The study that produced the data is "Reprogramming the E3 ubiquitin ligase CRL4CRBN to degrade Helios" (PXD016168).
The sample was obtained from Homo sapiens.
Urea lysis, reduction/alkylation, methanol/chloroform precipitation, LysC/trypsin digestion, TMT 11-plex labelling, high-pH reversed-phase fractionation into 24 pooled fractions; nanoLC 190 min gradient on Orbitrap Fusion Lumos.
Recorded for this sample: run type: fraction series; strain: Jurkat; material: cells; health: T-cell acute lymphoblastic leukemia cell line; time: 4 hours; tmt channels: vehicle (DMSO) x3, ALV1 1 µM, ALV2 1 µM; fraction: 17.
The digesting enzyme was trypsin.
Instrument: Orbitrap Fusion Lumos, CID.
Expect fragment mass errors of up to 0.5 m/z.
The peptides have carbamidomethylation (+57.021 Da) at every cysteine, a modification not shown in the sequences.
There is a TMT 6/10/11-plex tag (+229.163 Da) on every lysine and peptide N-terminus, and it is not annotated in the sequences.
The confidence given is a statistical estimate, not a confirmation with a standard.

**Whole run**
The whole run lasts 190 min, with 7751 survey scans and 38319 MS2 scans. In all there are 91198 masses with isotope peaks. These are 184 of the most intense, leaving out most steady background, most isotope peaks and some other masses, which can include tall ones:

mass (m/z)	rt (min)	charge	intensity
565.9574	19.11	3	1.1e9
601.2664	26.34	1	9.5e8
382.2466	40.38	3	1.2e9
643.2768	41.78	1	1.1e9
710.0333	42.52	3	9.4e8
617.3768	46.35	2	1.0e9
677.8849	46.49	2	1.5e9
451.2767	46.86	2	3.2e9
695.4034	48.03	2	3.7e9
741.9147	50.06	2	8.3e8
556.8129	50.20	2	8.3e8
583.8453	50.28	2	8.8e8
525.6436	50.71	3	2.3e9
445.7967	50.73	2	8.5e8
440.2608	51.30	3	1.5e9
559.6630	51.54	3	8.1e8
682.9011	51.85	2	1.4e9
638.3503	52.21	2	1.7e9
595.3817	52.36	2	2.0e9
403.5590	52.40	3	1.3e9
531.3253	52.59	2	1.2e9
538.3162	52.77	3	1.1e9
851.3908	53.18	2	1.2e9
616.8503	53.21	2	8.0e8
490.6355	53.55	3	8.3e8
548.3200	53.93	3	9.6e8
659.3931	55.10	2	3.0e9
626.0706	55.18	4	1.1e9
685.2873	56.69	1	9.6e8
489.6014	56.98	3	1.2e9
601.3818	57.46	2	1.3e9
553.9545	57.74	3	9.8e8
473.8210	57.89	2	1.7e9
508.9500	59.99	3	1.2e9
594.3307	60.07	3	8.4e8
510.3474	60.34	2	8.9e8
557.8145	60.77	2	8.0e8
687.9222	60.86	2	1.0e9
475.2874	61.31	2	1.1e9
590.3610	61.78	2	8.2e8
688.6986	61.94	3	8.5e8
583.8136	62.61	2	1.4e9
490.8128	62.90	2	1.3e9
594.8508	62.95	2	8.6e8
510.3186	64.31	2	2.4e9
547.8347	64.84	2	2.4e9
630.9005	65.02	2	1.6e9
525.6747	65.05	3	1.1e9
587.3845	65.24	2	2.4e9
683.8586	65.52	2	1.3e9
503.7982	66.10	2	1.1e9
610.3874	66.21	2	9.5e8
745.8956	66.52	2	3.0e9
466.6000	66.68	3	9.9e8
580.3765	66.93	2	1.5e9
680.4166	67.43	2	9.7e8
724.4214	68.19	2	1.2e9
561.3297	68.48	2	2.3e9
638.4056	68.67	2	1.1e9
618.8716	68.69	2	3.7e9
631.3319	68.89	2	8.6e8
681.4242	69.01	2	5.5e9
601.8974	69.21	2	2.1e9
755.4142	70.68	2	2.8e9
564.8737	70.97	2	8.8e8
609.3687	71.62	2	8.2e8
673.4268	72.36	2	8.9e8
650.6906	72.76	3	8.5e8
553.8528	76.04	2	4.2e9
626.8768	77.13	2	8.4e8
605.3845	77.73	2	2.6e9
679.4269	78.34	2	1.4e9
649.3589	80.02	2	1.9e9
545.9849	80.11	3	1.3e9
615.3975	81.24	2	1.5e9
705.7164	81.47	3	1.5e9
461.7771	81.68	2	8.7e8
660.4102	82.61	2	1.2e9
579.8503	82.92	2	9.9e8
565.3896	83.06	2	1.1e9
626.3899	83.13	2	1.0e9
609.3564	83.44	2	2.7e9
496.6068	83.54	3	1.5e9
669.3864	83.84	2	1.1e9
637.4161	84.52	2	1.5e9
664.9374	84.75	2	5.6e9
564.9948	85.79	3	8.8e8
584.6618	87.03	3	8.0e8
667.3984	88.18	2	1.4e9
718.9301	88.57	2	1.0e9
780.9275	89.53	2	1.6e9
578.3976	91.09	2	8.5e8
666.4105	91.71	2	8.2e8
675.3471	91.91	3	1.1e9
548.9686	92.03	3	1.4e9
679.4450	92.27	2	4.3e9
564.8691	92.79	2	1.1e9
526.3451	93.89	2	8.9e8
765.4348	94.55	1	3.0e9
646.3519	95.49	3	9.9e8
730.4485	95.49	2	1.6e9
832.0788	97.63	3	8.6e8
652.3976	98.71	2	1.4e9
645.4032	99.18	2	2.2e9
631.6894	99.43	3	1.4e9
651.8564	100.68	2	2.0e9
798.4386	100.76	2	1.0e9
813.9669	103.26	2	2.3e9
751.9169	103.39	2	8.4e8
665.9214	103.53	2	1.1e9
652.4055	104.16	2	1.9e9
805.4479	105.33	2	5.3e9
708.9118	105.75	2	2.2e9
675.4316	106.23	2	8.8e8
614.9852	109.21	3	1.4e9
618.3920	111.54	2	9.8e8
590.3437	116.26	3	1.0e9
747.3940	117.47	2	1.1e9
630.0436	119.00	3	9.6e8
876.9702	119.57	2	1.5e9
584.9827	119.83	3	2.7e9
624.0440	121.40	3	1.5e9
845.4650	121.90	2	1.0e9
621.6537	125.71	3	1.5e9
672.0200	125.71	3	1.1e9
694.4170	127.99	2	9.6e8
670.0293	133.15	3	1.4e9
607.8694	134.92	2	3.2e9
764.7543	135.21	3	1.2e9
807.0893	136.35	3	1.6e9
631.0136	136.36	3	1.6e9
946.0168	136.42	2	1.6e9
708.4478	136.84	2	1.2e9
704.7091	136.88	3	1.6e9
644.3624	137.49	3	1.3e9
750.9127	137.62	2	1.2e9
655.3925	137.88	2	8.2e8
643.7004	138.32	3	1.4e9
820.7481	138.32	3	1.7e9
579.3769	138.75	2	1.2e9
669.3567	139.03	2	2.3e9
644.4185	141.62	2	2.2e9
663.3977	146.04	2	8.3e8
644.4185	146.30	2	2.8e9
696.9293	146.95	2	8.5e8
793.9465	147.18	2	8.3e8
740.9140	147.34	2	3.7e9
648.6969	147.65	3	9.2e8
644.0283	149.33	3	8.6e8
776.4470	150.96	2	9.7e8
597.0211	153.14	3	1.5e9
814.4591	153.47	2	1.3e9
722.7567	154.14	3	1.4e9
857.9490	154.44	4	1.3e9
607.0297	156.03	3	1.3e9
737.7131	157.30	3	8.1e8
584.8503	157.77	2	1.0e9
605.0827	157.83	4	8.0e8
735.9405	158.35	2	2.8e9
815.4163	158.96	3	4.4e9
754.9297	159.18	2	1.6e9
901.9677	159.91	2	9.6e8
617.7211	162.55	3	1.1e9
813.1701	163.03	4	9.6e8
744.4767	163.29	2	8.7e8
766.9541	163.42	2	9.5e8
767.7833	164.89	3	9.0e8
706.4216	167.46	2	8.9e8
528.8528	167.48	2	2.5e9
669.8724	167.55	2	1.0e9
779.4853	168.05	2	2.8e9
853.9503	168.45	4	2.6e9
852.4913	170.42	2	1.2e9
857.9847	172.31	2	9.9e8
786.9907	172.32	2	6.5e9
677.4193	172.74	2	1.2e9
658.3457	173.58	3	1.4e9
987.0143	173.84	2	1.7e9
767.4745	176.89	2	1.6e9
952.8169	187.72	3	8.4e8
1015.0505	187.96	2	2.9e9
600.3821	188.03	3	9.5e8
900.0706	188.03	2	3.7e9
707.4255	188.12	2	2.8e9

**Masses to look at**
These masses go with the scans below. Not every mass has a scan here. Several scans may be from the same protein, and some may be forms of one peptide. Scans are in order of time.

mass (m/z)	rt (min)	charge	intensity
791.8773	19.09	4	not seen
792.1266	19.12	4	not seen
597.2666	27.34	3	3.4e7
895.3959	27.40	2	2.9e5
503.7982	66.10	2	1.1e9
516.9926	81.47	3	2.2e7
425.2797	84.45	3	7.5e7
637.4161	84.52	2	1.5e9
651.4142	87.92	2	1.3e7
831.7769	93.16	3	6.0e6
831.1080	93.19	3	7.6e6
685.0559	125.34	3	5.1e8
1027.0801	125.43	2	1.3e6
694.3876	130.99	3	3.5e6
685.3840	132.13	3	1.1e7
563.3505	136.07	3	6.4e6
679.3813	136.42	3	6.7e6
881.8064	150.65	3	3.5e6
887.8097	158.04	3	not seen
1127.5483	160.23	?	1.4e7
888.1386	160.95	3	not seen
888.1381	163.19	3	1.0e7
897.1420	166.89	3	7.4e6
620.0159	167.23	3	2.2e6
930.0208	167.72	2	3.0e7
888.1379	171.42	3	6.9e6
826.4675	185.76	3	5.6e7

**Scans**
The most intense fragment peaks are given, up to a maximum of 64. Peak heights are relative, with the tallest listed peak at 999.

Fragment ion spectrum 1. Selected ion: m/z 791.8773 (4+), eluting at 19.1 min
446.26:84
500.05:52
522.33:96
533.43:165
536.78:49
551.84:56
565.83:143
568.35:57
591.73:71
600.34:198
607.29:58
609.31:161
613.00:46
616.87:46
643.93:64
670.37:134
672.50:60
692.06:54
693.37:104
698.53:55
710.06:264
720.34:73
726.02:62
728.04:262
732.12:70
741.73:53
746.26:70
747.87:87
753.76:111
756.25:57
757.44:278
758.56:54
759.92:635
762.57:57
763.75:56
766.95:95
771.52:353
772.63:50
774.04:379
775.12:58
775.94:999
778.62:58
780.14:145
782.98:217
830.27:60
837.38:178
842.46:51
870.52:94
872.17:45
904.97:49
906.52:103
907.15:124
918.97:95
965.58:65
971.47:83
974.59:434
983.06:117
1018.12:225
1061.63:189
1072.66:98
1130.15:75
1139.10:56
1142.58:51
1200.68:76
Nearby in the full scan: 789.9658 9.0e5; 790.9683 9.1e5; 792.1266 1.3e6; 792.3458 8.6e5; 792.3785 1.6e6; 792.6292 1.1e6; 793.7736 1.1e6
Peak annotations: 446.26 y(4) | 533.43 y(5) +S | 670.37 y(6) +H | 757.44 y(7) +S | 870.52 y(8) +I | 971.47 y(9) +T | 1072.66 y(10) +T | 974.59 y(18)^2+ | 1018.12 y(19)^2+ +S | 1061.63 y(20)^2+ +S | 1130.15 y(21)^2+ +H | 672.50 b(4) | 906.52 b(6) +SM(ox) | 522.33 b(7)^2+ +H | 565.83 b(8)^2+ +S | 609.31 b(9)^2+ +S | 693.37 b(11)^2+ +PA | 837.38 b(14)^2+ +SSN | 918.97 b(15)^2+ +Y | 983.06 b(16)^2+ +Q | 771.52 b(13)-H2O^2+ | 758.56 y(7) isotope
Peptide: LSQNSM(ox)HSSPASSNYQQTTISHSPSSR 99%
Protein: Nipped-B-like protein (NIPBL, Q6KC79)

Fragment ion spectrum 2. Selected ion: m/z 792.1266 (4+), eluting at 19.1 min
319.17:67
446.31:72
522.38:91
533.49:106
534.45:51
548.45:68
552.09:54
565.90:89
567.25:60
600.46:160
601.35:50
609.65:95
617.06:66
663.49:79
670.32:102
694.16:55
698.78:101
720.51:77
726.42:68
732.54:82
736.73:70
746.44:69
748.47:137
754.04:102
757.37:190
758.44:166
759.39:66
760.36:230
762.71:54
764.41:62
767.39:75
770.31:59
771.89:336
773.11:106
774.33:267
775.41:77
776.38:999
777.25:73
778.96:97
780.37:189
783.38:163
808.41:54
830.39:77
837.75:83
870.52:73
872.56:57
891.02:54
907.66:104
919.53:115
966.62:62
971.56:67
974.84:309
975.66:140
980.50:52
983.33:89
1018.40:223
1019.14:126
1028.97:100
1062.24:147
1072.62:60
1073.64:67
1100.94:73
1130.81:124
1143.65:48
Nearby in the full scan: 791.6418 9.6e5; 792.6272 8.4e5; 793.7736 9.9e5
Relative to scan 1, this peptide measures about 1.00 Da heavier. Shared peaks include that scan's y(4), y(5), y(6), y(7), y(8), y(9), y(10) and y(19)^2+.
Peak annotations: 446.31 y(4) | 533.49 y(5) +S | 670.32 y(6) +H | 757.37 y(7) +S | 870.52 y(8) +I | 971.56 y(9) +T | 1072.62 y(10) +T | 746.44 y(13)^2+ +YQQ | 891.02 y(16)^2+ +SSN(deam) | 1018.40 y(19)^2+ +SPA | 1062.24 y(20)^2+ +S | 522.38 b(7)^2+ | 565.90 b(8)^2+ +S | 609.65 b(9)^2+ +S | 780.37 b(13)^2+ | 919.53 b(15)^2+ +N(deam)Y | 907.66 b(23)^3+ | 974.84 y(18)^2+ or b(16)-H2O^2+ | 1130.81 y(21)^2+ or b(8) | 534.45 y(5) isotope
Peptide: LSQNSM(ox)HSSPASSN(deam)YQQTTISHSPSSR 85%
Protein: Nipped-B-like protein (NIPBL, Q6KC79)

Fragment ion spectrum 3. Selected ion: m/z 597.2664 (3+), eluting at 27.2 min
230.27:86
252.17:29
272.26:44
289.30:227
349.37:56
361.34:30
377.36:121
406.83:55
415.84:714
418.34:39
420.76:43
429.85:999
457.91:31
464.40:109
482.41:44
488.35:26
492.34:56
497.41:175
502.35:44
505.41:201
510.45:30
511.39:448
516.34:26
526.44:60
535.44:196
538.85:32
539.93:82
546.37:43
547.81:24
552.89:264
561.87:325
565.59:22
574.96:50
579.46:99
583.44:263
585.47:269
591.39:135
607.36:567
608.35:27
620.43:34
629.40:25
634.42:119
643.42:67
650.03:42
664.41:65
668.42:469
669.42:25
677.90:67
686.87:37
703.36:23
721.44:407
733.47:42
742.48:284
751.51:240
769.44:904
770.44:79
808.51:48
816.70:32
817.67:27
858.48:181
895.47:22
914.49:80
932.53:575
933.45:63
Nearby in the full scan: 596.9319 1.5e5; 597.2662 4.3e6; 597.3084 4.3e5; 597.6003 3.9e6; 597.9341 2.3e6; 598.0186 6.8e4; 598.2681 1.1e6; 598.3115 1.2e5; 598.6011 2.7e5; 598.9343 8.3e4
Peak annotations: 289.30 y(2) +NR | 418.34 y(3) +E | 505.41 y(4) +S | 668.42 y(5) +Y | 769.44 y(6) +T | 932.53 y(7) +Y | 535.44 y(8)^2+ +H | 650.03 y(11)^2+ +N(deam)GG | 361.34 b(1) +M | 492.34 b(2) +M | 607.36 b(3) +N(deam) | 664.41 b(4) +G | 721.44 b(5) +G | 858.48 b(6) +H | 429.85 b(6)^2+ | 511.39 b(7)^2+ +Y | 561.87 b(8)^2+ +T | 643.42 b(9)^2+ +Y | 686.87 b(10)^2+ +S | 751.51 b(11)^2+ +E | 808.51 b(12)^2+ +N | 272.26 y(2)-NH3 | 488.35 y(4)-NH3 | 914.49 y(7)-H2O | 583.44 y(10)-H2O^2+ | 552.89 b(8)-H2O^2+ | 634.42 b(9)-H2O^2+ | 742.48 b(11)-H2O^2+ | 464.40 a(2) | 579.46 a(3) | 591.39 p-H2O^3+ | 608.35 b(3) isotope | 669.42 y(5) isotope | 770.44 y(6) isotope | 933.45 y(7) isotope
Peptide: MMN(deam)GGHYTYSENR 98%
Protein: Parkinson disease protein 7 (PARK7, Q99497)

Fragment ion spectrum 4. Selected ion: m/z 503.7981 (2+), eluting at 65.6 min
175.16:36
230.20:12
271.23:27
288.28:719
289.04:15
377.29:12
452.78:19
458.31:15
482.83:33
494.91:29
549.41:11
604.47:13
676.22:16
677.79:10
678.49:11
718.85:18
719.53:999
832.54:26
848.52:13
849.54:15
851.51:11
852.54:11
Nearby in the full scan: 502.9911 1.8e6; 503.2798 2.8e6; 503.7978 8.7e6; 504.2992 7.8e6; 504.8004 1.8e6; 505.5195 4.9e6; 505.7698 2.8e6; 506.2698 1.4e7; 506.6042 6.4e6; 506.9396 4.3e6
Peak annotations: 175.16 y(1) +R | 288.28 y(2) +I | 604.47 b(4) | 719.53 b(5) +D | 832.54 b(6) +I | 494.91 p-H2O^2+
Peptide: FAGVDIR 65%

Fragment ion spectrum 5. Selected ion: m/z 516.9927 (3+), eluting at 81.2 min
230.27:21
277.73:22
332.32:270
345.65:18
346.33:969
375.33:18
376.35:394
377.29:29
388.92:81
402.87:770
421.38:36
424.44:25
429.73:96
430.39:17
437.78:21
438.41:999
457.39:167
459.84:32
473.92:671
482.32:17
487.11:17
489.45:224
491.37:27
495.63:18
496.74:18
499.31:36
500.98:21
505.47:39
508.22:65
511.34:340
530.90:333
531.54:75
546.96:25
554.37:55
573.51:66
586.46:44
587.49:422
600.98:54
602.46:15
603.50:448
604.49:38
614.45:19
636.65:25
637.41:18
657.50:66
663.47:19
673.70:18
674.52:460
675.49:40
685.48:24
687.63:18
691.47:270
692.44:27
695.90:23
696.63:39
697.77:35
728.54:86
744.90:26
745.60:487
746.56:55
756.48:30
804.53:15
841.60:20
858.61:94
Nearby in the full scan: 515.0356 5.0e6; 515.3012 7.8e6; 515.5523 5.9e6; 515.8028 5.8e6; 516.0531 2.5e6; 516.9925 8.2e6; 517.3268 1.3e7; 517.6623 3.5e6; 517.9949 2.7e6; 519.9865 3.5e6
Peak annotations: 376.35 y(1) +K | 489.45 y(2) +L | 603.50 y(3) +N | 674.52 y(4) +A | 745.60 y(5) +A | 858.61 y(6) +L | 546.96 y(8)^2+ +PH | 457.39 b(2) +NI | 554.37 b(3) +P | 691.47 b(4) +H | 346.33 b(4)^2+ | 804.53 b(5) +L | 402.87 b(5)^2+ | 438.41 b(6)^2+ +A | 473.92 b(7)^2+ +A | 530.90 b(8)^2+ +N | 587.49 b(9)^2+ +L | 586.46 y(3)-NH3 | 657.50 y(4)-NH3 | 728.54 y(5)-NH3 | 511.34 p-H2O^3+ | 377.29 y(1) isotope | 604.49 y(3) isotope | 675.49 y(4) isotope | 692.44 b(4) isotope | 746.56 y(5) isotope
Peptide: NIPHLAANLK 99%
Protein: HAUS augmin-like complex subunit 2 (HAUS2, Q9NVX0)

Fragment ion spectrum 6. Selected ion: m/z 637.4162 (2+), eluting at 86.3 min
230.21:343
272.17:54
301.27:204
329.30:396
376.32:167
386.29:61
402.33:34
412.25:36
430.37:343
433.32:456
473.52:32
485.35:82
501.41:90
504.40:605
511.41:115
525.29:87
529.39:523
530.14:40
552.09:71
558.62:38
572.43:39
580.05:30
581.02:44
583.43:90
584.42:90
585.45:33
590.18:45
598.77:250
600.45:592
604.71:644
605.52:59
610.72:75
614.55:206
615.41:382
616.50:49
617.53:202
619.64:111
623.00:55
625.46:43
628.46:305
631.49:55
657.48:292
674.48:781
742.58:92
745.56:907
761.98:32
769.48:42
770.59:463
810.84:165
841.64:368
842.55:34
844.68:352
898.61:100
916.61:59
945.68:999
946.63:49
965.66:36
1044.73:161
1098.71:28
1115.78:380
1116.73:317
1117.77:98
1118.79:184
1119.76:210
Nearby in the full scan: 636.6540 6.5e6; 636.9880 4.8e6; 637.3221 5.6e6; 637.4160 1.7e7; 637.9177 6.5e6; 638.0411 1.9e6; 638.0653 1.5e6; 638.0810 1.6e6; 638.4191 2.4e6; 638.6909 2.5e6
Peak annotations: 376.32 y(1) +K | 433.32 y(2) +G | 504.40 y(3) +A | 617.53 y(4) +L | 674.48 y(5) +G | 745.56 y(6) +A | 844.68 y(7) +V | 945.68 y(8) +T | 473.52 y(8)^2+ | 329.30 b(1) +V | 430.37 b(2) +T | 529.39 b(3) +V | 600.45 b(4) +A | 657.48 b(5) +G | 770.59 b(6) +L | 841.64 b(7) +A | 898.61 b(8) +G | 412.25 b(2)-H2O | 511.41 b(3)-H2O | 301.27 a(1) | 402.33 a(2) | 501.41 a(3) | 572.43 a(4) | 742.58 a(6) | 628.46 p-H2O^2+ | 842.55 b(7) isotope | 946.63 y(8) isotope
Peptide: VTVAGLAGK 99%
Protein: Parkinson disease protein 7 (PARK7, Q99497)

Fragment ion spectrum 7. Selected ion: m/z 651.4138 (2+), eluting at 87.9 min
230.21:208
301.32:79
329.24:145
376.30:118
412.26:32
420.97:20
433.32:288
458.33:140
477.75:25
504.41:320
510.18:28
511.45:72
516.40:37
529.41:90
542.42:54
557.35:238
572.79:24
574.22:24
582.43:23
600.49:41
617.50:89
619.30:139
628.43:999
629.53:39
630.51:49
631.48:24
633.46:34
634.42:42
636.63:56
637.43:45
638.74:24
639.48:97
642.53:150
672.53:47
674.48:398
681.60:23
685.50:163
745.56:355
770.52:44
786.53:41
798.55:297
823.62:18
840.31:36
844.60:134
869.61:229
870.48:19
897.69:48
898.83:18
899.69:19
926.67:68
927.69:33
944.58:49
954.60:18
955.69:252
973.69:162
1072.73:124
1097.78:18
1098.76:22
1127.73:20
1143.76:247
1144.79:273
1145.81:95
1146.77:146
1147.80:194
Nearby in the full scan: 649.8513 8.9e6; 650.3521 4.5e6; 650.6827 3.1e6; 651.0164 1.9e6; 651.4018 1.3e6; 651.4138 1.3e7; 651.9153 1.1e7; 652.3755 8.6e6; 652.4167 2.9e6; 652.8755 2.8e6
Against scan 6, the neutral mass is about 28.00 Da heavier. Shared peaks include scan 6's b(1), y(1), y(2), y(3), y(4), y(5), y(6) and y(7). Shifted by that mass: scan 6's b(2) to 458.33, b(3) to 557.35, b(4) to 628.43, b(5) to 685.50, b(6) to 798.55.
Peak annotations: 376.30 y(1) +K | 433.32 y(2) +G | 504.41 y(3) +A | 617.50 y(4) +L | 674.48 y(5) +G | 745.56 y(6) +A | 844.60 y(7) +V | 973.69 y(8) +T(fo) | 329.24 b(1) +V | 458.33 b(2) +T(fo) | 557.35 b(3) +V | 628.43 b(4) +A | 685.50 b(5) +G | 798.55 b(6) +L | 869.61 b(7) +A | 926.67 b(8) +G | 955.69 y(8)-H2O | 301.32 a(1) | 529.41 a(3) | 770.52 a(6) | 642.53 p-H2O^2+ | 629.53 b(4) isotope | 870.48 b(7) isotope | 927.69 b(8) isotope
Peptide: VT(fo)VAGLAGK 90%
Protein: Parkinson disease protein 7 (PARK7, Q99497)

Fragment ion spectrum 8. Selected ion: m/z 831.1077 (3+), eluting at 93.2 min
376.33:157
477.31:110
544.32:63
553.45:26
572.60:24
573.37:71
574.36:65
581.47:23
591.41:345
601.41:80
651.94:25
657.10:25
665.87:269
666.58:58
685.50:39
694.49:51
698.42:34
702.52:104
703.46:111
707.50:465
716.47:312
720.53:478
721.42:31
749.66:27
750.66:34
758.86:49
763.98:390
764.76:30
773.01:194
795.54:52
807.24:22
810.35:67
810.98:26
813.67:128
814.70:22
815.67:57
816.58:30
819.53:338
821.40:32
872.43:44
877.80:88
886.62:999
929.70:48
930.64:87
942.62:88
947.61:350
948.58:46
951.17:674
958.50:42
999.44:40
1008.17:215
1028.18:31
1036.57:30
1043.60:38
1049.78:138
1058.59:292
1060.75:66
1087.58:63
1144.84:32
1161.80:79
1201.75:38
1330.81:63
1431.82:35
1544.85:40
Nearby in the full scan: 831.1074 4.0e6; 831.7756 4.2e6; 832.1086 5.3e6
Peak annotations: 376.33 y(1) +K | 477.31 y(2) +T | 591.41 y(3) +N | 720.53 y(4) +E | 947.61 y(6) +NL | 1060.75 y(7) +L | 1161.80 y(8) +T | 581.47 y(8)^2+ | 553.45 b(3) +VHS | 666.58 b(4) +I | 795.54 b(5) +E | 958.50 b(6) +Y | 1087.58 b(7) +E | 544.32 b(7)^2+ | 1201.75 b(8) +N | 601.41 b(8)^2+ | 1330.81 b(9) +E | 665.87 b(9)^2+ | 1431.82 b(10) +T | 716.47 b(10)^2+ | 1544.85 b(11) +L | 773.01 b(11)^2+ | 886.62 b(13)^2+ +NL | 951.17 b(14)^2+ +E | 1008.17 b(15)^2+ +N | 1058.59 b(16)^2+ +T | 573.37 y(3)-H2O | 702.52 y(4)-H2O | 707.50 b(10)-H2O^2+ | 763.98 b(11)-H2O^2+ | 877.80 b(13)-H2O^2+ | 1049.78 b(16)-H2O^2+ | 930.64 y(6)-NH3 or a(6) | 721.42 y(4) isotope | 948.58 y(6) isotope
Peptide: VHSIEYENETLNLENTK 99%
Protein: Protein BCAP (ODF2L, Q9ULJ1)

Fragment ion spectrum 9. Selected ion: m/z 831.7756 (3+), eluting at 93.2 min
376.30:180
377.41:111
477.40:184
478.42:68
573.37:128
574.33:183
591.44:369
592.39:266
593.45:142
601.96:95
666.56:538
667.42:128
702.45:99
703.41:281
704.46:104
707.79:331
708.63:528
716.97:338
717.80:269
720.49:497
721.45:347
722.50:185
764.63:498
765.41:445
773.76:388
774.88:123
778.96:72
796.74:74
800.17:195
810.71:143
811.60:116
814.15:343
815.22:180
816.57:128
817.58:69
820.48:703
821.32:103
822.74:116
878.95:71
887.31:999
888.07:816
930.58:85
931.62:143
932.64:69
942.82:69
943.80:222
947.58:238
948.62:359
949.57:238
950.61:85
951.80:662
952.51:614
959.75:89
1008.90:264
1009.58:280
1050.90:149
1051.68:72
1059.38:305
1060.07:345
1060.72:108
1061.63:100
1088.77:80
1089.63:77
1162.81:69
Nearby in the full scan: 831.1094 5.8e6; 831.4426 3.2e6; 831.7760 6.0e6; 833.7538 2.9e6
Peak annotations: 376.30 y(1) +K | 477.40 y(2) +T | 591.44 y(3) +N | 720.49 y(4) +E | 947.58 y(6) +NL | 1060.72 y(7) +L | 601.96 b(8)^2+ | 716.97 b(10)^2+ +ET | 773.76 b(11)^2+ +L | 887.31 b(13)^2+ +NL | 951.80 b(14)^2+ +E | 1008.90 b(15)^2+ +N | 1059.38 b(16)^2+ +T | 573.37 y(3)-H2O | 574.33 y(3)-NH3 | 702.45 y(4)-H2O | 816.57 y(5)-NH3 | 764.63 b(11)-H2O^2+ | 666.56 b(4) or b(9)^2+ | 703.41 y(10)^2+ or y(4)-NH3 | 930.58 y(6)-NH3 or a(6) | 478.42 y(2) isotope | 817.58 y(5)-NH3 isotope
Peptide: VHSIEYEN(deam)ETLNLENTK isolated at M+1 60%; or ISPLCHNLFALYDENTK 20%; or VHSIEYENETLN(deam)LENTK isolated at M+1 5%
Protein: Protein BCAP (ODF2L, Q9ULJ1), if the peptide is right

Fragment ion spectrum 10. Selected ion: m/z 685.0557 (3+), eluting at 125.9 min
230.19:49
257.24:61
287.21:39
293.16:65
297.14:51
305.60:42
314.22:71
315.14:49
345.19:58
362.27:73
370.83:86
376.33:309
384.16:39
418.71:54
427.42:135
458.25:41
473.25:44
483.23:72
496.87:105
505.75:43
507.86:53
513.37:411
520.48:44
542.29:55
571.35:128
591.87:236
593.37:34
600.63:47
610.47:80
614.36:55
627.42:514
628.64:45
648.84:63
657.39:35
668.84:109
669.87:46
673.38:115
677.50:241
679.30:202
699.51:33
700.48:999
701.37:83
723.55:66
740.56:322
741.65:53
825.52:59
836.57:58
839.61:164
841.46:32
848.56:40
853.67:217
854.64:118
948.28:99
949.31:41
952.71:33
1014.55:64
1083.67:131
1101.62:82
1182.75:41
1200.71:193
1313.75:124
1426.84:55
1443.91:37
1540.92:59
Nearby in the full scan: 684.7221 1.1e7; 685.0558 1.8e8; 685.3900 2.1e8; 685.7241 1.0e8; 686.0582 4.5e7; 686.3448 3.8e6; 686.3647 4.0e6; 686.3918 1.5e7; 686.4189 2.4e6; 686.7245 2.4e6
Peak annotations: 376.33 y(1) +K | 513.37 y(2) +H | 257.24 y(2)^2+ | 627.42 y(3) +N | 314.22 y(3)^2+ | 740.56 y(4) +L | 370.83 y(4)^2+ | 853.67 y(5) +L | 427.42 y(5)^2+ | 952.71 y(6) +V | 520.48 y(7)^2+ +S | 677.50 y(10)^2+ +PGC | 345.19 b(1) +D | 458.25 b(2) +L | 571.35 b(3) +L | 700.48 b(4) +E | 1014.55 b(7) +PGC | 507.86 b(7)^2+ | 1101.62 b(8) +S | 1200.71 b(9) +V | 1313.75 b(10) +L | 657.39 b(10)^2+ | 1426.84 b(11) +L | 1540.92 b(12) +N | 839.61 b(13)^2+ +H | 610.47 y(3)-NH3 | 723.55 y(4)-NH3 | 1083.67 b(8)-H2O | 542.29 b(8)-H2O^2+ | 668.84 y(10)-NH3^2+ or y(10)-H2O^2+ | 679.30 p-H2O^3+ | 701.37 b(4) isotope | 741.65 y(4) isotope
Peptide: DLLEPGCSVLLNHK 99%
Protein: 26S proteasome regulatory subunit 4 (PSMC1, P62191)

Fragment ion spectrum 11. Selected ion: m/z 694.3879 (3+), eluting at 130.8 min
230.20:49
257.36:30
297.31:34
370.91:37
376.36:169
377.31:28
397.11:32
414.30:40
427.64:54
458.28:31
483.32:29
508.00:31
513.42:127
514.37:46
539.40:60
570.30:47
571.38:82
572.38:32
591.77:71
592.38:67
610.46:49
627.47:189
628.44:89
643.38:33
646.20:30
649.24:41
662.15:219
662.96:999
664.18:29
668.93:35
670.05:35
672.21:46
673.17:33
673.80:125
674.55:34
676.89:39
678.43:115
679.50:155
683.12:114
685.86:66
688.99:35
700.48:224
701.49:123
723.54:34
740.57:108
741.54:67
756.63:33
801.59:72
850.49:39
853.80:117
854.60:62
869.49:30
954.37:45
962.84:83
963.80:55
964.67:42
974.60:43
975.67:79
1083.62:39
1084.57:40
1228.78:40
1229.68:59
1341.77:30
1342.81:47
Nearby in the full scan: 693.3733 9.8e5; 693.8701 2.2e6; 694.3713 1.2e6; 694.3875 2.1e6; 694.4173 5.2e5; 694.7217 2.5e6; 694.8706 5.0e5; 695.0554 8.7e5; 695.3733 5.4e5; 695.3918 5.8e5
Peak annotations: no assignments
Peptide: no confident match

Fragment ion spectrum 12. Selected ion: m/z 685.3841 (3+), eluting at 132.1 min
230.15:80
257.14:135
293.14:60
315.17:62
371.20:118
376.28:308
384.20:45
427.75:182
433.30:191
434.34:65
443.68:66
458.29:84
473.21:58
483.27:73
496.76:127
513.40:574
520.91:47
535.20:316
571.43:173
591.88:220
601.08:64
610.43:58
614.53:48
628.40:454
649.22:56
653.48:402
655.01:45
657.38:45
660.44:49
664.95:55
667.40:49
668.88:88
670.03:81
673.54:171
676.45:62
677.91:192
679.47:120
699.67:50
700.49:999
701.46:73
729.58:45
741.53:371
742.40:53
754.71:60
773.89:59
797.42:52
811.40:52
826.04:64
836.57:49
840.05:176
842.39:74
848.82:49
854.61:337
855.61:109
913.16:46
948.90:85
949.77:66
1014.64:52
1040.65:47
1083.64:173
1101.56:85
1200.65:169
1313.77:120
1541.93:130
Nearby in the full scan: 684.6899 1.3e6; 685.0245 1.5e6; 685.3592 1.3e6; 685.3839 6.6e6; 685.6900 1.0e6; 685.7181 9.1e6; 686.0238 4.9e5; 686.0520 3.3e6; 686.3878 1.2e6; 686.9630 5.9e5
Compared with scan 10, this peptide measures about 0.99 Da heavier. Shared peaks include scan 10's b(10)^2+, b(13)^2+, y(1), y(2), y(2)^2+, y(4)^2+, y(7)^2+ and y(10)^2+.
Peak annotations: 376.28 y(1) +K | 513.40 y(2) +H | 257.14 y(2)^2+ | 628.40 y(3) +N(deam) | 741.53 y(4) +L | 371.20 y(4)^2+ | 854.61 y(5) +L | 1040.65 y(7) +SV | 520.91 y(7)^2+ | 677.91 y(10)^2+ +PGC | 458.29 b(2) +DL | 571.43 b(3) +L | 700.49 b(4) +E | 797.42 b(5) +P | 1014.64 b(7) +GC | 1101.56 b(8) +S | 1313.77 b(10) +VL | 657.38 b(10)^2+ | 1541.93 b(12) +LN(deam) | 840.05 b(13)^2+ +H | 610.43 y(3)-H2O | 668.88 y(10)-H2O^2+ | 1083.64 b(8)-H2O | 427.75 y(5)^2+ or b(6)^2+ | 591.88 b(9)-H2O^2+ or y(8)-H2O^2+ | 1200.65 b(9) or y(8) | 679.47 p-H2O^3+ | 701.46 b(4) isotope
Peptide: DLLEPGCSVLLN(deam)HK 99%
Protein: 26S proteasome regulatory subunit 4 (PSMC1, P62191)

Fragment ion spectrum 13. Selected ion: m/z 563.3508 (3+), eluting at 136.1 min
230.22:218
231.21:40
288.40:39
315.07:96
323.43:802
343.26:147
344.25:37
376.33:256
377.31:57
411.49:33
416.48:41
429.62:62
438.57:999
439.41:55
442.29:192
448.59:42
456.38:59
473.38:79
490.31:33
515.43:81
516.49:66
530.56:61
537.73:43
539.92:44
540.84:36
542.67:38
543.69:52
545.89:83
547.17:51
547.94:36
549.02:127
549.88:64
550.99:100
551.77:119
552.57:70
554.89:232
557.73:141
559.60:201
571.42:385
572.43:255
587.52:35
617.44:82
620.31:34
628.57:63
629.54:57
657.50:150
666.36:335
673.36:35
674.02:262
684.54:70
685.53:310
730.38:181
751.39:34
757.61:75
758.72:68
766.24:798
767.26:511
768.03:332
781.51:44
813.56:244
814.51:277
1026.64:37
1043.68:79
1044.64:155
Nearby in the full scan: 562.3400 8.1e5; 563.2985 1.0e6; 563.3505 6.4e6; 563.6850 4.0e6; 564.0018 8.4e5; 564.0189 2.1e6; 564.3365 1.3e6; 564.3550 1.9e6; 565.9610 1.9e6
Peak annotations: 376.33 y(1) +K | 323.43 y(3)^2+ +LR | 438.57 y(5)^2+ +TE | 559.60 y(7)^2+ +LE | 673.36 y(9)^2+ +LD | 343.26 b(1) +I | 456.38 b(2) +L | 571.42 b(3) +D | 684.54 b(4) +L | 813.56 b(5) +E | 1043.68 b(7) +TE | 515.43 y(2)-NH3 | 628.57 y(3)-NH3 | 757.61 y(4)-NH3 | 666.36 b(4)-H2O | 557.73 p-H2O^3+ | 377.31 y(1) isotope
Peptide: ILDLETELRK 99%
Protein: Protein BCAP (ODF2L, Q9ULJ1)

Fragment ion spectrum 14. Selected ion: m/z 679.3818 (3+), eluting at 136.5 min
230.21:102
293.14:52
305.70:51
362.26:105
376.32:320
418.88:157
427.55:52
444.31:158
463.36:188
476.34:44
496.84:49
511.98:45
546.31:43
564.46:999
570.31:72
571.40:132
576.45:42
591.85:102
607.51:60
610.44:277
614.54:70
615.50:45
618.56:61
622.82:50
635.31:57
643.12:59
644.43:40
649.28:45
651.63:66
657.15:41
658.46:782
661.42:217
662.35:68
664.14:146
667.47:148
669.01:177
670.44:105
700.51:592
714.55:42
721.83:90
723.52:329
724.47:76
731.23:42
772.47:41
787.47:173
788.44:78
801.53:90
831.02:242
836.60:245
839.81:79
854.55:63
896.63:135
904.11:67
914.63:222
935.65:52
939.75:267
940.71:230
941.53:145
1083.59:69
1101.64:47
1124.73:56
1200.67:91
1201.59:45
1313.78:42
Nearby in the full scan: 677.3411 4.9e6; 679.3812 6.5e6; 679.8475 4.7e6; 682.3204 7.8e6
Compared with scan 10, this peptide measures about 17.02 Da lighter. The peaks in common include that scan's b(3), b(4), b(8), b(9), b(10) and y(1). Shifted by that mass, divided by the ion's charge: that scan's b(13)^2+ to 831.02, y(3) to 610.44, y(4) to 723.52, y(4)^2+ to 362.26, y(5) to 836.60.
Peak annotations: 376.32 y(1) +K | 610.44 y(3) +N(-nh3)H | 723.52 y(4) +L | 362.26 y(4)^2+ | 836.60 y(5) +L | 418.88 y(5)^2+ | 935.65 y(6) +V | 511.98 y(7)^2+ +S | 669.01 y(10)^2+ +PGC | 571.40 b(3) +DLL | 700.51 b(4) +E | 854.55 b(6) +PG | 1101.64 b(8) +CS | 1200.67 b(9) +V | 1313.78 b(10) +L | 831.02 b(13)^2+ +LN(-nh3)H | 1083.59 b(8)-H2O | 591.85 y(8)^2+ or b(9)-H2O^2+ | 1201.59 b(9) isotope
Peptide: DLLEPGCSVLLN(-nh3)HK 75%
Protein: 26S proteasome regulatory subunit 4 (PSMC1, P62191), if the peptide is right

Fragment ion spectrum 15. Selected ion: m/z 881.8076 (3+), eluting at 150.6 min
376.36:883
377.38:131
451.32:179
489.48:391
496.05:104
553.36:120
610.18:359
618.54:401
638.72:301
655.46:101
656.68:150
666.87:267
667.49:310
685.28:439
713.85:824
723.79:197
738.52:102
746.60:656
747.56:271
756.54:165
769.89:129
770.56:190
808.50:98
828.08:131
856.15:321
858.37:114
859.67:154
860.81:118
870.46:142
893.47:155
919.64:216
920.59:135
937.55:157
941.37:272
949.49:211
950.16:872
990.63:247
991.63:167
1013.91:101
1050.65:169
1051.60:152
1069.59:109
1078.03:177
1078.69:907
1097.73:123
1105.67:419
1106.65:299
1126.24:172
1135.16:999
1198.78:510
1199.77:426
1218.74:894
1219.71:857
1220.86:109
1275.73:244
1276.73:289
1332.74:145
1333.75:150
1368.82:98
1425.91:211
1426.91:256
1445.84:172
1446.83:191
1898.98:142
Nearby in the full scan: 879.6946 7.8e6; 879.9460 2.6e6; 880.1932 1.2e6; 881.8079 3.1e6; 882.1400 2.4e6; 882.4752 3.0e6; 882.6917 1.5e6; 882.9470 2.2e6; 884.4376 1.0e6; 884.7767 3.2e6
Peak annotations: 376.36 y(1) +K | 489.48 y(2) +I | 618.54 y(3) +E | 746.60 y(4) +Q | 859.67 y(5) +I | 1198.78 y(8) +D(-h2o)NQ | 656.68 y(9)^2+ +L | 1368.82 y(10) +G | 685.28 y(10)^2+ | 1425.91 y(11) +G | 713.85 y(11)^2+ | 769.89 y(12)^2+ +I | 655.46 b(4) | 756.54 b(5) +T | 919.64 b(6) +Y | 990.63 b(7) +A | 496.05 b(7)^2+ | 1105.67 b(8) +D | 1218.74 b(9) +I | 1275.73 b(10) +G | 638.72 b(10)^2+ | 1332.74 b(11) +G | 666.87 b(11)^2+ | 1445.84 b(12) +L | 723.79 b(12)^2+ | 949.49 b(16)^2+ | 1013.91 b(17)^2+ +Q | 1078.03 b(18)^2+ +E | 1050.65 y(17)-H2O^2+ | 738.52 b(5)-H2O | 377.38 y(1) isotope | 747.56 y(4) isotope | 920.59 b(6) isotope | 991.63 b(7) isotope | 1106.65 b(8) isotope | 1199.77 y(8) isotope | 1219.71 b(9) isotope | 1333.75 b(11) isotope | 1446.83 b(12) isotope
Peptide: APQETYADIGGLD(-h2o)NQIQEIK 85%
Protein: 26S proteasome regulatory subunit 4 (PSMC1, P62191)

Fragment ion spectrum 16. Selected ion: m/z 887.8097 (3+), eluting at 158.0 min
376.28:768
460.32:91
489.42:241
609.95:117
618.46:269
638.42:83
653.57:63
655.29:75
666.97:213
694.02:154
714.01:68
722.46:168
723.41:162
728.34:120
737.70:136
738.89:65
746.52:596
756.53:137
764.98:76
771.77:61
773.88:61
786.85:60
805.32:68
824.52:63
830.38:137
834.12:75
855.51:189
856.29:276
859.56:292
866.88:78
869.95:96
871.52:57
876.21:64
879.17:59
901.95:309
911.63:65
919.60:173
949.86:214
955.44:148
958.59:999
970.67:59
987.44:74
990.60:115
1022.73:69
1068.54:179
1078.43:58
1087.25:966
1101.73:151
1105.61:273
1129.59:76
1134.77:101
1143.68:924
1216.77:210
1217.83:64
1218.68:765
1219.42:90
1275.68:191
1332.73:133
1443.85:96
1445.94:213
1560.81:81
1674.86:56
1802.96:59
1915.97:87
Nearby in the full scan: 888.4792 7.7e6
Relative to scan 15, the neutral mass is about 18.01 Da heavier. The peaks in common include that scan's b(11), b(11)^2+, b(12), y(1), y(2), y(3), y(4) and y(5). Moved by the same mass, divided by the ion's charge: that scan's b(16)^2+ to 958.59, b(17)^2+ to 1022.73, b(18)^2+ to 1087.25, y(8) to 1216.77, y(10)^2+ to 694.02.
Peak annotations: 376.28 y(1) +K | 489.42 y(2) +I | 618.46 y(3) +E | 746.52 y(4) +Q | 859.56 y(5) +I | 1101.73 y(7) +NQ | 1216.77 y(8) +D | 694.02 y(10)^2+ +GL | 1443.85 y(11) +G | 722.46 y(11)^2+ | 1068.54 y(17)^2+ | 655.29 b(4) | 756.53 b(5) +T | 919.60 b(6) +Y | 460.32 b(6)^2+ | 990.60 b(7) +A | 1105.61 b(8) +D | 1218.68 b(9) +I | 609.95 b(9)^2+ | 1275.68 b(10) +G | 1332.73 b(11) +G | 666.97 b(11)^2+ | 1445.94 b(12) +L | 1560.81 b(13) +D | 1674.86 b(14) +N | 1802.96 b(15) +Q | 901.95 b(15)^2+ | 1915.97 b(16) +I | 958.59 b(16)^2+ | 1022.73 b(17)^2+ +Q | 1087.25 b(18)^2+ +E | 1143.68 b(19)^2+ +I | 970.67 y(6)-NH3 | 1134.77 b(19)-H2O^2+ | 638.42 b(10)^2+ or b(4)-NH3 | 1217.83 y(8) isotope
Peptide: APQETYADIGGLDNQIQEIK 99%
Protein: 26S proteasome regulatory subunit 4 (PSMC1, P62191)

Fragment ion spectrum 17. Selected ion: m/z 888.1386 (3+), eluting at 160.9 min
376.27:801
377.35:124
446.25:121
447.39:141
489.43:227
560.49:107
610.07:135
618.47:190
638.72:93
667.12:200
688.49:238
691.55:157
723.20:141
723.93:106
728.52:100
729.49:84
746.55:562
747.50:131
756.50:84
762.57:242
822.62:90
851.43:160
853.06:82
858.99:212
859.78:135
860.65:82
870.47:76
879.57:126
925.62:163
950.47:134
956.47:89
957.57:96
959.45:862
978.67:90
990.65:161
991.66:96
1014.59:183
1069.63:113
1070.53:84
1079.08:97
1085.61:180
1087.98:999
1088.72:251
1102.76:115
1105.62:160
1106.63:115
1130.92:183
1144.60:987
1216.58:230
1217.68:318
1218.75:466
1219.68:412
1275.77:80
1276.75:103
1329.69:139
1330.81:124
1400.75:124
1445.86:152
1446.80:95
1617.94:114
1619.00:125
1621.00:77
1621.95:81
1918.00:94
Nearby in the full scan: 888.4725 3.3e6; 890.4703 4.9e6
Relative to scan 16, the neutral mass is about 0.99 Da heavier. Recurring here: scan 16's b(9), b(10), b(11)^2+, b(12), y(1), y(2), y(3) and y(4).
Peak annotations: 376.27 y(1) +K | 489.43 y(2) +I | 618.47 y(3) +E | 746.55 y(4) +Q | 1102.76 y(7) +N(deam)QI | 1217.68 y(8) +D | 1330.81 y(9) +L | 723.20 y(11)^2+ +GG | 756.50 b(5) | 990.65 b(7) +YA | 1105.62 b(8) +D | 1218.75 b(9) +I | 1275.77 b(10) +G | 638.72 b(10)^2+ | 667.12 b(11)^2+ +G | 1445.86 b(12) +L | 959.45 b(16)^2+ | 1087.98 b(18)^2+ +QE | 1085.61 y(7)-NH3 | 728.52 y(4)-H2O or a(5) | 377.35 y(1) isotope | 747.50 y(4) isotope | 991.66 b(7) isotope | 1106.63 b(8) isotope | 1219.68 b(9) isotope | 1446.80 b(12) isotope
Peptide: APQETYADIGGLDN(deam)QIQEIK 60%; or APQETYADIGGLDNQ(deam)IQEIK 25%
Localization is not certain.
Protein: 26S proteasome regulatory subunit 4 (PSMC1, P62191)

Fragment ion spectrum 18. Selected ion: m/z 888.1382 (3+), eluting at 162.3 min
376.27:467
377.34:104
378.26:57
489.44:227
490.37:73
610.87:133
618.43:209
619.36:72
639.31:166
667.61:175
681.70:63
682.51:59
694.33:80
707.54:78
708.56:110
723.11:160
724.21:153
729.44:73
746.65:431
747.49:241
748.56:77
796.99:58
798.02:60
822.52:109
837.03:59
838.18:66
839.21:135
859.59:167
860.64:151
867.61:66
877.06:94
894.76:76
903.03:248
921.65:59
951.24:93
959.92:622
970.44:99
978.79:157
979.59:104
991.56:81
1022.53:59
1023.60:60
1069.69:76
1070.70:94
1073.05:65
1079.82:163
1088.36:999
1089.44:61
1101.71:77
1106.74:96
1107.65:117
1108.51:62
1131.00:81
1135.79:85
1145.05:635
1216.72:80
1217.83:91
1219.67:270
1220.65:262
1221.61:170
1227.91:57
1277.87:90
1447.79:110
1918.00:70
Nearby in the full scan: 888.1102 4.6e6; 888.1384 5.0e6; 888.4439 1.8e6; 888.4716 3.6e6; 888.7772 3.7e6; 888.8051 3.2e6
Compared with scan 16, the neutral mass is about 0.99 Da heavier. Recurring here: that scan's y(1), y(2), y(3), y(4), y(5), y(7), y(8) and y(10)^2+.
Peak annotations: 376.27 y(1) +K | 489.44 y(2) +I | 618.43 y(3) +E | 746.65 y(4) +Q | 859.59 y(5) +I | 1101.71 y(7) +NQ | 1216.72 y(8) +D | 694.33 y(10)^2+ +GL | 991.56 b(7) | 1219.67 b(9) +DI | 667.61 b(11)^2+ +GG | 639.31 b(4)-NH3 or b(10)^2+ | 377.34 y(1) isotope | 490.37 y(2) isotope | 619.36 y(3) isotope | 747.49 y(4) isotope | 1220.65 b(9) isotope
Peptide: APQ(deam)ETYADIGGLDNQIQEIK 85%
Protein: 26S proteasome regulatory subunit 4 (PSMC1, P62191)

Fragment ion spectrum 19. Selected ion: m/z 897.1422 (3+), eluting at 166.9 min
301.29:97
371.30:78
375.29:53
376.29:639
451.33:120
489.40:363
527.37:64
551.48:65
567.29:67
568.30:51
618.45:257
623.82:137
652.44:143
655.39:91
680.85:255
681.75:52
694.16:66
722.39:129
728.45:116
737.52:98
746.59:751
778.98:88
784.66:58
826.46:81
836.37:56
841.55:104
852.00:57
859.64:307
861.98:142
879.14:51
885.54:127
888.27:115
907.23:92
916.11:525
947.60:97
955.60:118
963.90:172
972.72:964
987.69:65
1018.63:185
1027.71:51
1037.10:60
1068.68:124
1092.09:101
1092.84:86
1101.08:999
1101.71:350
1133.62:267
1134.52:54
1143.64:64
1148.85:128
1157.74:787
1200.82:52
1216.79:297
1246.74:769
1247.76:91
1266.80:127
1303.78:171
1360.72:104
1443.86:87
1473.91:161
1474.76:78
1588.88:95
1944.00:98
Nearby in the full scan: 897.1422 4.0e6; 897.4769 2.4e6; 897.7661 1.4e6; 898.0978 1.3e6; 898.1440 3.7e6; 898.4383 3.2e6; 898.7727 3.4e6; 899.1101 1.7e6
Compared with scan 16, the neutral mass is about 28.00 Da heavier. The peaks in common include that scan's y(3), y(4), y(5), y(7), y(8), y(10)^2+, y(11) and y(11)^2+. Shifted by that mass: that scan's b(5) to 784.66, b(6) to 947.60, b(7) to 1018.63, b(8) to 1133.62, b(9) to 1246.74.
Peak annotations: 376.29 y(1) +K | 489.40 y(2) +I | 618.45 y(3) +E | 746.59 y(4) +Q | 859.64 y(5) +I | 987.69 y(6) +Q | 1101.71 y(7) +N | 551.48 y(7)^2+ | 1216.79 y(8) +D | 694.16 y(10)^2+ +GL | 1443.86 y(11) +G | 722.39 y(11)^2+ | 778.98 y(12)^2+ +I | 836.37 y(13)^2+ +D | 301.29 b(1) +A | 655.39 b(4) +PQE | 784.66 b(5) +T(fo) | 947.60 b(6) +Y | 1018.63 b(7) +A | 1133.62 b(8) +D | 567.29 b(8)^2+ | 1246.74 b(9) +I | 1303.78 b(10) +G | 652.44 b(10)^2+ | 1360.72 b(11) +G | 680.85 b(11)^2+ | 1473.91 b(12) +L | 737.52 b(12)^2+ | 1588.88 b(13) +D | 852.00 b(14)^2+ +N | 916.11 b(15)^2+ +Q | 1944.00 b(16) +I | 972.72 b(16)^2+ | 1101.08 b(18)^2+ +QE | 1157.74 b(19)^2+ +I | 841.55 y(5)-H2O | 907.23 b(15)-H2O^2+ | 1027.71 b(17)-H2O^2+ | 1092.09 b(18)-H2O^2+ | 1148.85 b(19)-H2O^2+ | 728.45 b(12)-H2O^2+ or y(4)-H2O | 1134.52 b(8) isotope | 1247.76 b(9) isotope | 1474.76 b(12) isotope
Peptide: APQET(fo)YADIGGLDNQIQEIK 85%
Protein: 26S proteasome regulatory subunit 4 (PSMC1, P62191)

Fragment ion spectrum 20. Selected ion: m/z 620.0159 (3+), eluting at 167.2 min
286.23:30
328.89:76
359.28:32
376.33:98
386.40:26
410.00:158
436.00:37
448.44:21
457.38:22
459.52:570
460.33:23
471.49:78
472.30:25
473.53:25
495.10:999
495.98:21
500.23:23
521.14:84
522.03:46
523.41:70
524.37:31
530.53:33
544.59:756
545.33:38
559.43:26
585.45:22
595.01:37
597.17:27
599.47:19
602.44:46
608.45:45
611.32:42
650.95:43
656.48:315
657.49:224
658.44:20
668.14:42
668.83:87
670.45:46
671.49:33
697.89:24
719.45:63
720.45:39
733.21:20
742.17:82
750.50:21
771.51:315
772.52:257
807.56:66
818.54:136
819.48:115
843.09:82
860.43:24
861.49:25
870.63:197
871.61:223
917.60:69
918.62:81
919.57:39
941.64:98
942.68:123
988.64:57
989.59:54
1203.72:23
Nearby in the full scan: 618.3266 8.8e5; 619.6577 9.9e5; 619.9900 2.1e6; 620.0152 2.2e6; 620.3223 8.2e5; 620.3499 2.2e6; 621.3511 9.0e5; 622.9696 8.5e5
Peak annotations: 359.28 y(3) +LAR | 559.43 y(5) +SI | 656.48 y(6) +P | 328.89 y(6)^2+ | 771.51 y(7) +D | 386.40 y(7)^2+ | 870.63 y(8) +V | 436.00 y(8)^2+ | 941.64 y(9) +A | 471.49 y(9)^2+ | 521.14 y(10)^2+ +V | 719.45 b(4) | 818.54 b(5) +V | 410.00 b(5)^2+ | 917.60 b(6) +V | 459.52 b(6)^2+ | 988.64 b(7) +A | 495.10 b(7)^2+ | 544.59 b(8)^2+ +V | 750.50 b(12)^2+
Peptide: CLSEVVAVDPSILAR 99%
Protein: Nipped-B-like protein (NIPBL, Q6KC79)

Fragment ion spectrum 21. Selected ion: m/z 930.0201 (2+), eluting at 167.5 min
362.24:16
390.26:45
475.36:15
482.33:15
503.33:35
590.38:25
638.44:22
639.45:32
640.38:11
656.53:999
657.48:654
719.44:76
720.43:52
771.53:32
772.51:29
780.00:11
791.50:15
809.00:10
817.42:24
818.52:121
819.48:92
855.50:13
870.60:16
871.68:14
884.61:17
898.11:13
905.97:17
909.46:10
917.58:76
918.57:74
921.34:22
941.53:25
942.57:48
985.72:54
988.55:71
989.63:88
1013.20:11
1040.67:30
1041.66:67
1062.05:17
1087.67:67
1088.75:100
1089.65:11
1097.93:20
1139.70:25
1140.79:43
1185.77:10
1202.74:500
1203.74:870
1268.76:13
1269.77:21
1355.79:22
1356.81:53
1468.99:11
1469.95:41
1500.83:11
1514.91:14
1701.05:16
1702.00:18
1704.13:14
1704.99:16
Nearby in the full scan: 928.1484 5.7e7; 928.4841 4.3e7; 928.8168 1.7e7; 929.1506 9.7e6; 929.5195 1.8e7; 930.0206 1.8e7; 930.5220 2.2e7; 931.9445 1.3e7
Peak annotations: 656.53 y(6) | 771.53 y(7) +D | 941.53 y(9) +AV | 1040.67 y(10) +V | 1139.70 y(11) +V | 1355.79 y(13) +SE | 390.26 b(1) +C | 503.33 b(2) +L | 590.38 b(3) +S | 719.44 b(4) +E | 818.52 b(5) +V | 917.58 b(6) +V | 988.55 b(7) +A | 1087.67 b(8) +V | 1202.74 b(9) +D | 638.44 y(6)-H2O | 639.45 y(6)-NH3 | 362.24 a(1) | 475.36 a(2) | 640.38 y(6)-NH3 isotope
Peptide: CLSEVVAVDPSILAR isolated at M+1 99%
Protein: Nipped-B-like protein (NIPBL, Q6KC79)

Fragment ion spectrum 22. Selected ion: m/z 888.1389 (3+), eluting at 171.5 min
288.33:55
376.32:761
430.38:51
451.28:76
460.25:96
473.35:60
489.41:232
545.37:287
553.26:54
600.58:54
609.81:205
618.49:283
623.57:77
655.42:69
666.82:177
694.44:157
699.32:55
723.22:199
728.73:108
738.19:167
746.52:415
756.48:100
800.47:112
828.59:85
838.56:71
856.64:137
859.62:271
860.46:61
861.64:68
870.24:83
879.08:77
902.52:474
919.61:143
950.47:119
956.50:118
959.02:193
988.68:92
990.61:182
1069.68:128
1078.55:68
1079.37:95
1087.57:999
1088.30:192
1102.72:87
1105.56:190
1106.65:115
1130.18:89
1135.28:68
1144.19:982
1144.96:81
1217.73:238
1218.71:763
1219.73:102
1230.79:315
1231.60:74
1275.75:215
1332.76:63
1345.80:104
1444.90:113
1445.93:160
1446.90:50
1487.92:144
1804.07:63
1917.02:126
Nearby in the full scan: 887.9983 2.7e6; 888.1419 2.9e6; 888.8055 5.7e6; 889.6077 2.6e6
Same precursor as scan 18, but 9 min later. A modification may sit on another residue here, which would move the fragments between the two sites. The peaks in common include scan 18's y(1), y(2), y(3), y(4), y(5) and y(10)^2+.
Peak annotations: 376.32 y(1) +K | 489.41 y(2) +I | 618.49 y(3) +E | 746.52 y(4) +Q | 859.62 y(5) +I | 430.38 y(5)^2+ | 988.68 y(6) +Q(deam) | 1102.72 y(7) +N | 1217.73 y(8) +D | 694.44 y(10)^2+ +GL | 1444.90 y(11) +G | 723.22 y(11)^2+ | 655.42 b(4) | 756.48 b(5) +T | 919.61 b(6) +Y | 990.61 b(7) +A | 1105.56 b(8) +D | 553.26 b(8)^2+ | 1218.71 b(9) +I | 1275.75 b(10) +G | 1332.76 b(11) +G | 666.82 b(11)^2+ | 1445.93 b(12) +L | 1804.07 b(15) +DNQ(deam) | 902.52 b(15)^2+ | 1917.02 b(16) +I | 959.02 b(16)^2+ | 1144.19 b(19)^2+ +QEI | 1078.55 b(18)-H2O^2+ | 1135.28 b(19)-H2O^2+ | 609.81 b(9)^2+ or y(8)^2+ | 1087.57 b(18)^2+ or b(8)-H2O | 860.46 y(5) isotope | 1106.65 b(8) isotope | 1219.73 b(9) isotope | 1446.90 b(12) isotope
Peptide: APQETYADIGGLDNQ(deam)IQEIK 50%; or APQETYADIGGLDN(deam)QIQEIK 45%
Localization is not certain.
Protein: 26S proteasome regulatory subunit 4 (PSMC1, P62191)

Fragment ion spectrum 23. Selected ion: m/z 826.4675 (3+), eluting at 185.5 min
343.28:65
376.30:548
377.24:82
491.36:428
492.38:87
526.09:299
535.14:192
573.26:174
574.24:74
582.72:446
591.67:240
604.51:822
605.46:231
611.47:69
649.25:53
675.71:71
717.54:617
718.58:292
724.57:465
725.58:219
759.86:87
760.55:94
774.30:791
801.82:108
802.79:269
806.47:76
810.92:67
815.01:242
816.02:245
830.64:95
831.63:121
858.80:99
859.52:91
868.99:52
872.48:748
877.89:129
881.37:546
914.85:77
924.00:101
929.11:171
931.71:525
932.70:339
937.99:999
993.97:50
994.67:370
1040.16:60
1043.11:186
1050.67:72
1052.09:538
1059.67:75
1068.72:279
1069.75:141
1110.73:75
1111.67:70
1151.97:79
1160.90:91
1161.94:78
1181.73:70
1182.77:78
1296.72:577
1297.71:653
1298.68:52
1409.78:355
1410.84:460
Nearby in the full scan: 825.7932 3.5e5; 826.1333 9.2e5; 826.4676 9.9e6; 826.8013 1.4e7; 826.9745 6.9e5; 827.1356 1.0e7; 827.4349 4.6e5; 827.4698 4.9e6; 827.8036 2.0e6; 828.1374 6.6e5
Peak annotations: 376.30 y(1) +K | 491.36 y(2) +D | 604.51 y(3) +L | 717.54 y(4) +I | 830.64 y(5) +L | 931.71 y(6) +T | 1068.72 y(7) +H | 535.14 y(7)^2+ | 877.89 y(13)^2+ | 343.28 b(1) +L | 611.47 b(4) +GPN | 724.57 b(5) +L | 1110.73 b(8) +PCE | 1296.72 b(10) +AD | 1409.78 b(11) +I | 774.30 b(12)^2+ +H | 881.37 b(14)^2+ +TL | 937.99 b(15)^2+ +I | 993.97 b(16)^2+ +L | 1050.67 y(7)-H2O | 591.67 y(8)^2+ or b(9)^2+ | 377.24 y(1) isotope | 492.38 y(2) isotope | 605.46 y(3) isotope | 718.58 y(4) isotope | 725.58 b(5) isotope | 932.70 y(6) isotope | 1069.75 y(7) isotope
Peptide: LGPNLPCEADIHTLILDK 99%
Protein: Centrosomal protein of 97 kDa (CEP97, Q8IW35)

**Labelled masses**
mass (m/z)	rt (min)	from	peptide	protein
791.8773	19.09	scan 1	LSQNSM(ox)HSSPASSNYQQTTISHSPSSR	NIPBL
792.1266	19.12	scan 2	LSQNSM(ox)HSSPASSN(deam)YQQTTISHSPSSR	NIPBL
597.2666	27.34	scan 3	MMN(deam)GGHYTYSENR	PARK7
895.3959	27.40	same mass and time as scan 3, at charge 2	MMN(deam)GGHYTYSENR	PARK7
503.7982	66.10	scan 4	FAGVDIR (uncertain)	-
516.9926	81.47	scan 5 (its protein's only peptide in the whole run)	NIPHLAANLK	HAUS2 (rests on one peptide)
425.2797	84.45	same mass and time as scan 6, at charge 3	VTVAGLAGK	PARK7
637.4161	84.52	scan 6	VTVAGLAGK	PARK7
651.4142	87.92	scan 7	VT(fo)VAGLAGK	PARK7
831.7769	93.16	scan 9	VHSIEYEN(deam)ETLNLENTK isolated at M+1 (uncertain)	ODF2L, if the peptide is right
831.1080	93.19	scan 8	VHSIEYENETLNLENTK	ODF2L
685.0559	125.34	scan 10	DLLEPGCSVLLNHK	PSMC1
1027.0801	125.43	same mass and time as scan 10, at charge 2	DLLEPGCSVLLNHK	PSMC1
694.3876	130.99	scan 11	no label	-
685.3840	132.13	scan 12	DLLEPGCSVLLN(deam)HK	PSMC1
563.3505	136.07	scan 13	ILDLETELRK	ODF2L
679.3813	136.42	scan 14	DLLEPGCSVLLN(-nh3)HK (uncertain)	PSMC1, if the peptide is right
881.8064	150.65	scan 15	APQETYADIGGLD(-h2o)NQIQEIK	PSMC1
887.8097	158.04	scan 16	APQETYADIGGLDNQIQEIK	PSMC1
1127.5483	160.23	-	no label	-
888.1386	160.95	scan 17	APQETYADIGGLDN(deam)QIQEIK (site uncertain)	PSMC1
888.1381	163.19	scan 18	APQ(deam)ETYADIGGLDNQIQEIK	PSMC1
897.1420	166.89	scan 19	APQET(fo)YADIGGLDNQIQEIK	PSMC1
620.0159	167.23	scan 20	CLSEVVAVDPSILAR	NIPBL
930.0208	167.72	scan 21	CLSEVVAVDPSILAR isolated at M+1	NIPBL
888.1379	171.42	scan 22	APQETYADIGGLDNQ(deam)IQEIK (site uncertain)	PSMC1
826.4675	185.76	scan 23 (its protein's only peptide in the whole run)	LGPNLPCEADIHTLILDK	CEP97 (rests on one peptide)

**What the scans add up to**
- Scans 1, 2, 20 and 21: 2 peptides of Nipped-B-like protein (NIPBL, Q6KC79). These scans cover residues 128-154 and 1795-1809 of its 2804 residues.
- Scans 3, 6 and 7: 2 peptides of Parkinson disease protein 7 (PARK7, Q99497). These scans cover residues 33-41 and 133-145 of its 189 residues.
- Scans 8 and 13: 2 peptides of Protein BCAP (ODF2L, Q9ULJ1). These scans cover residues 334-350 and 608-617 of its 636 residues. Scan 9 may belong here too.
- Scans 10, 12, 15, 16, 17, 18, 19 and 22: 2 peptides of 26S proteasome regulatory subunit 4 (PSMC1, P62191). These scans cover residues 142-155 and 179-198 of its 440 residues. Scan 14 may belong here too.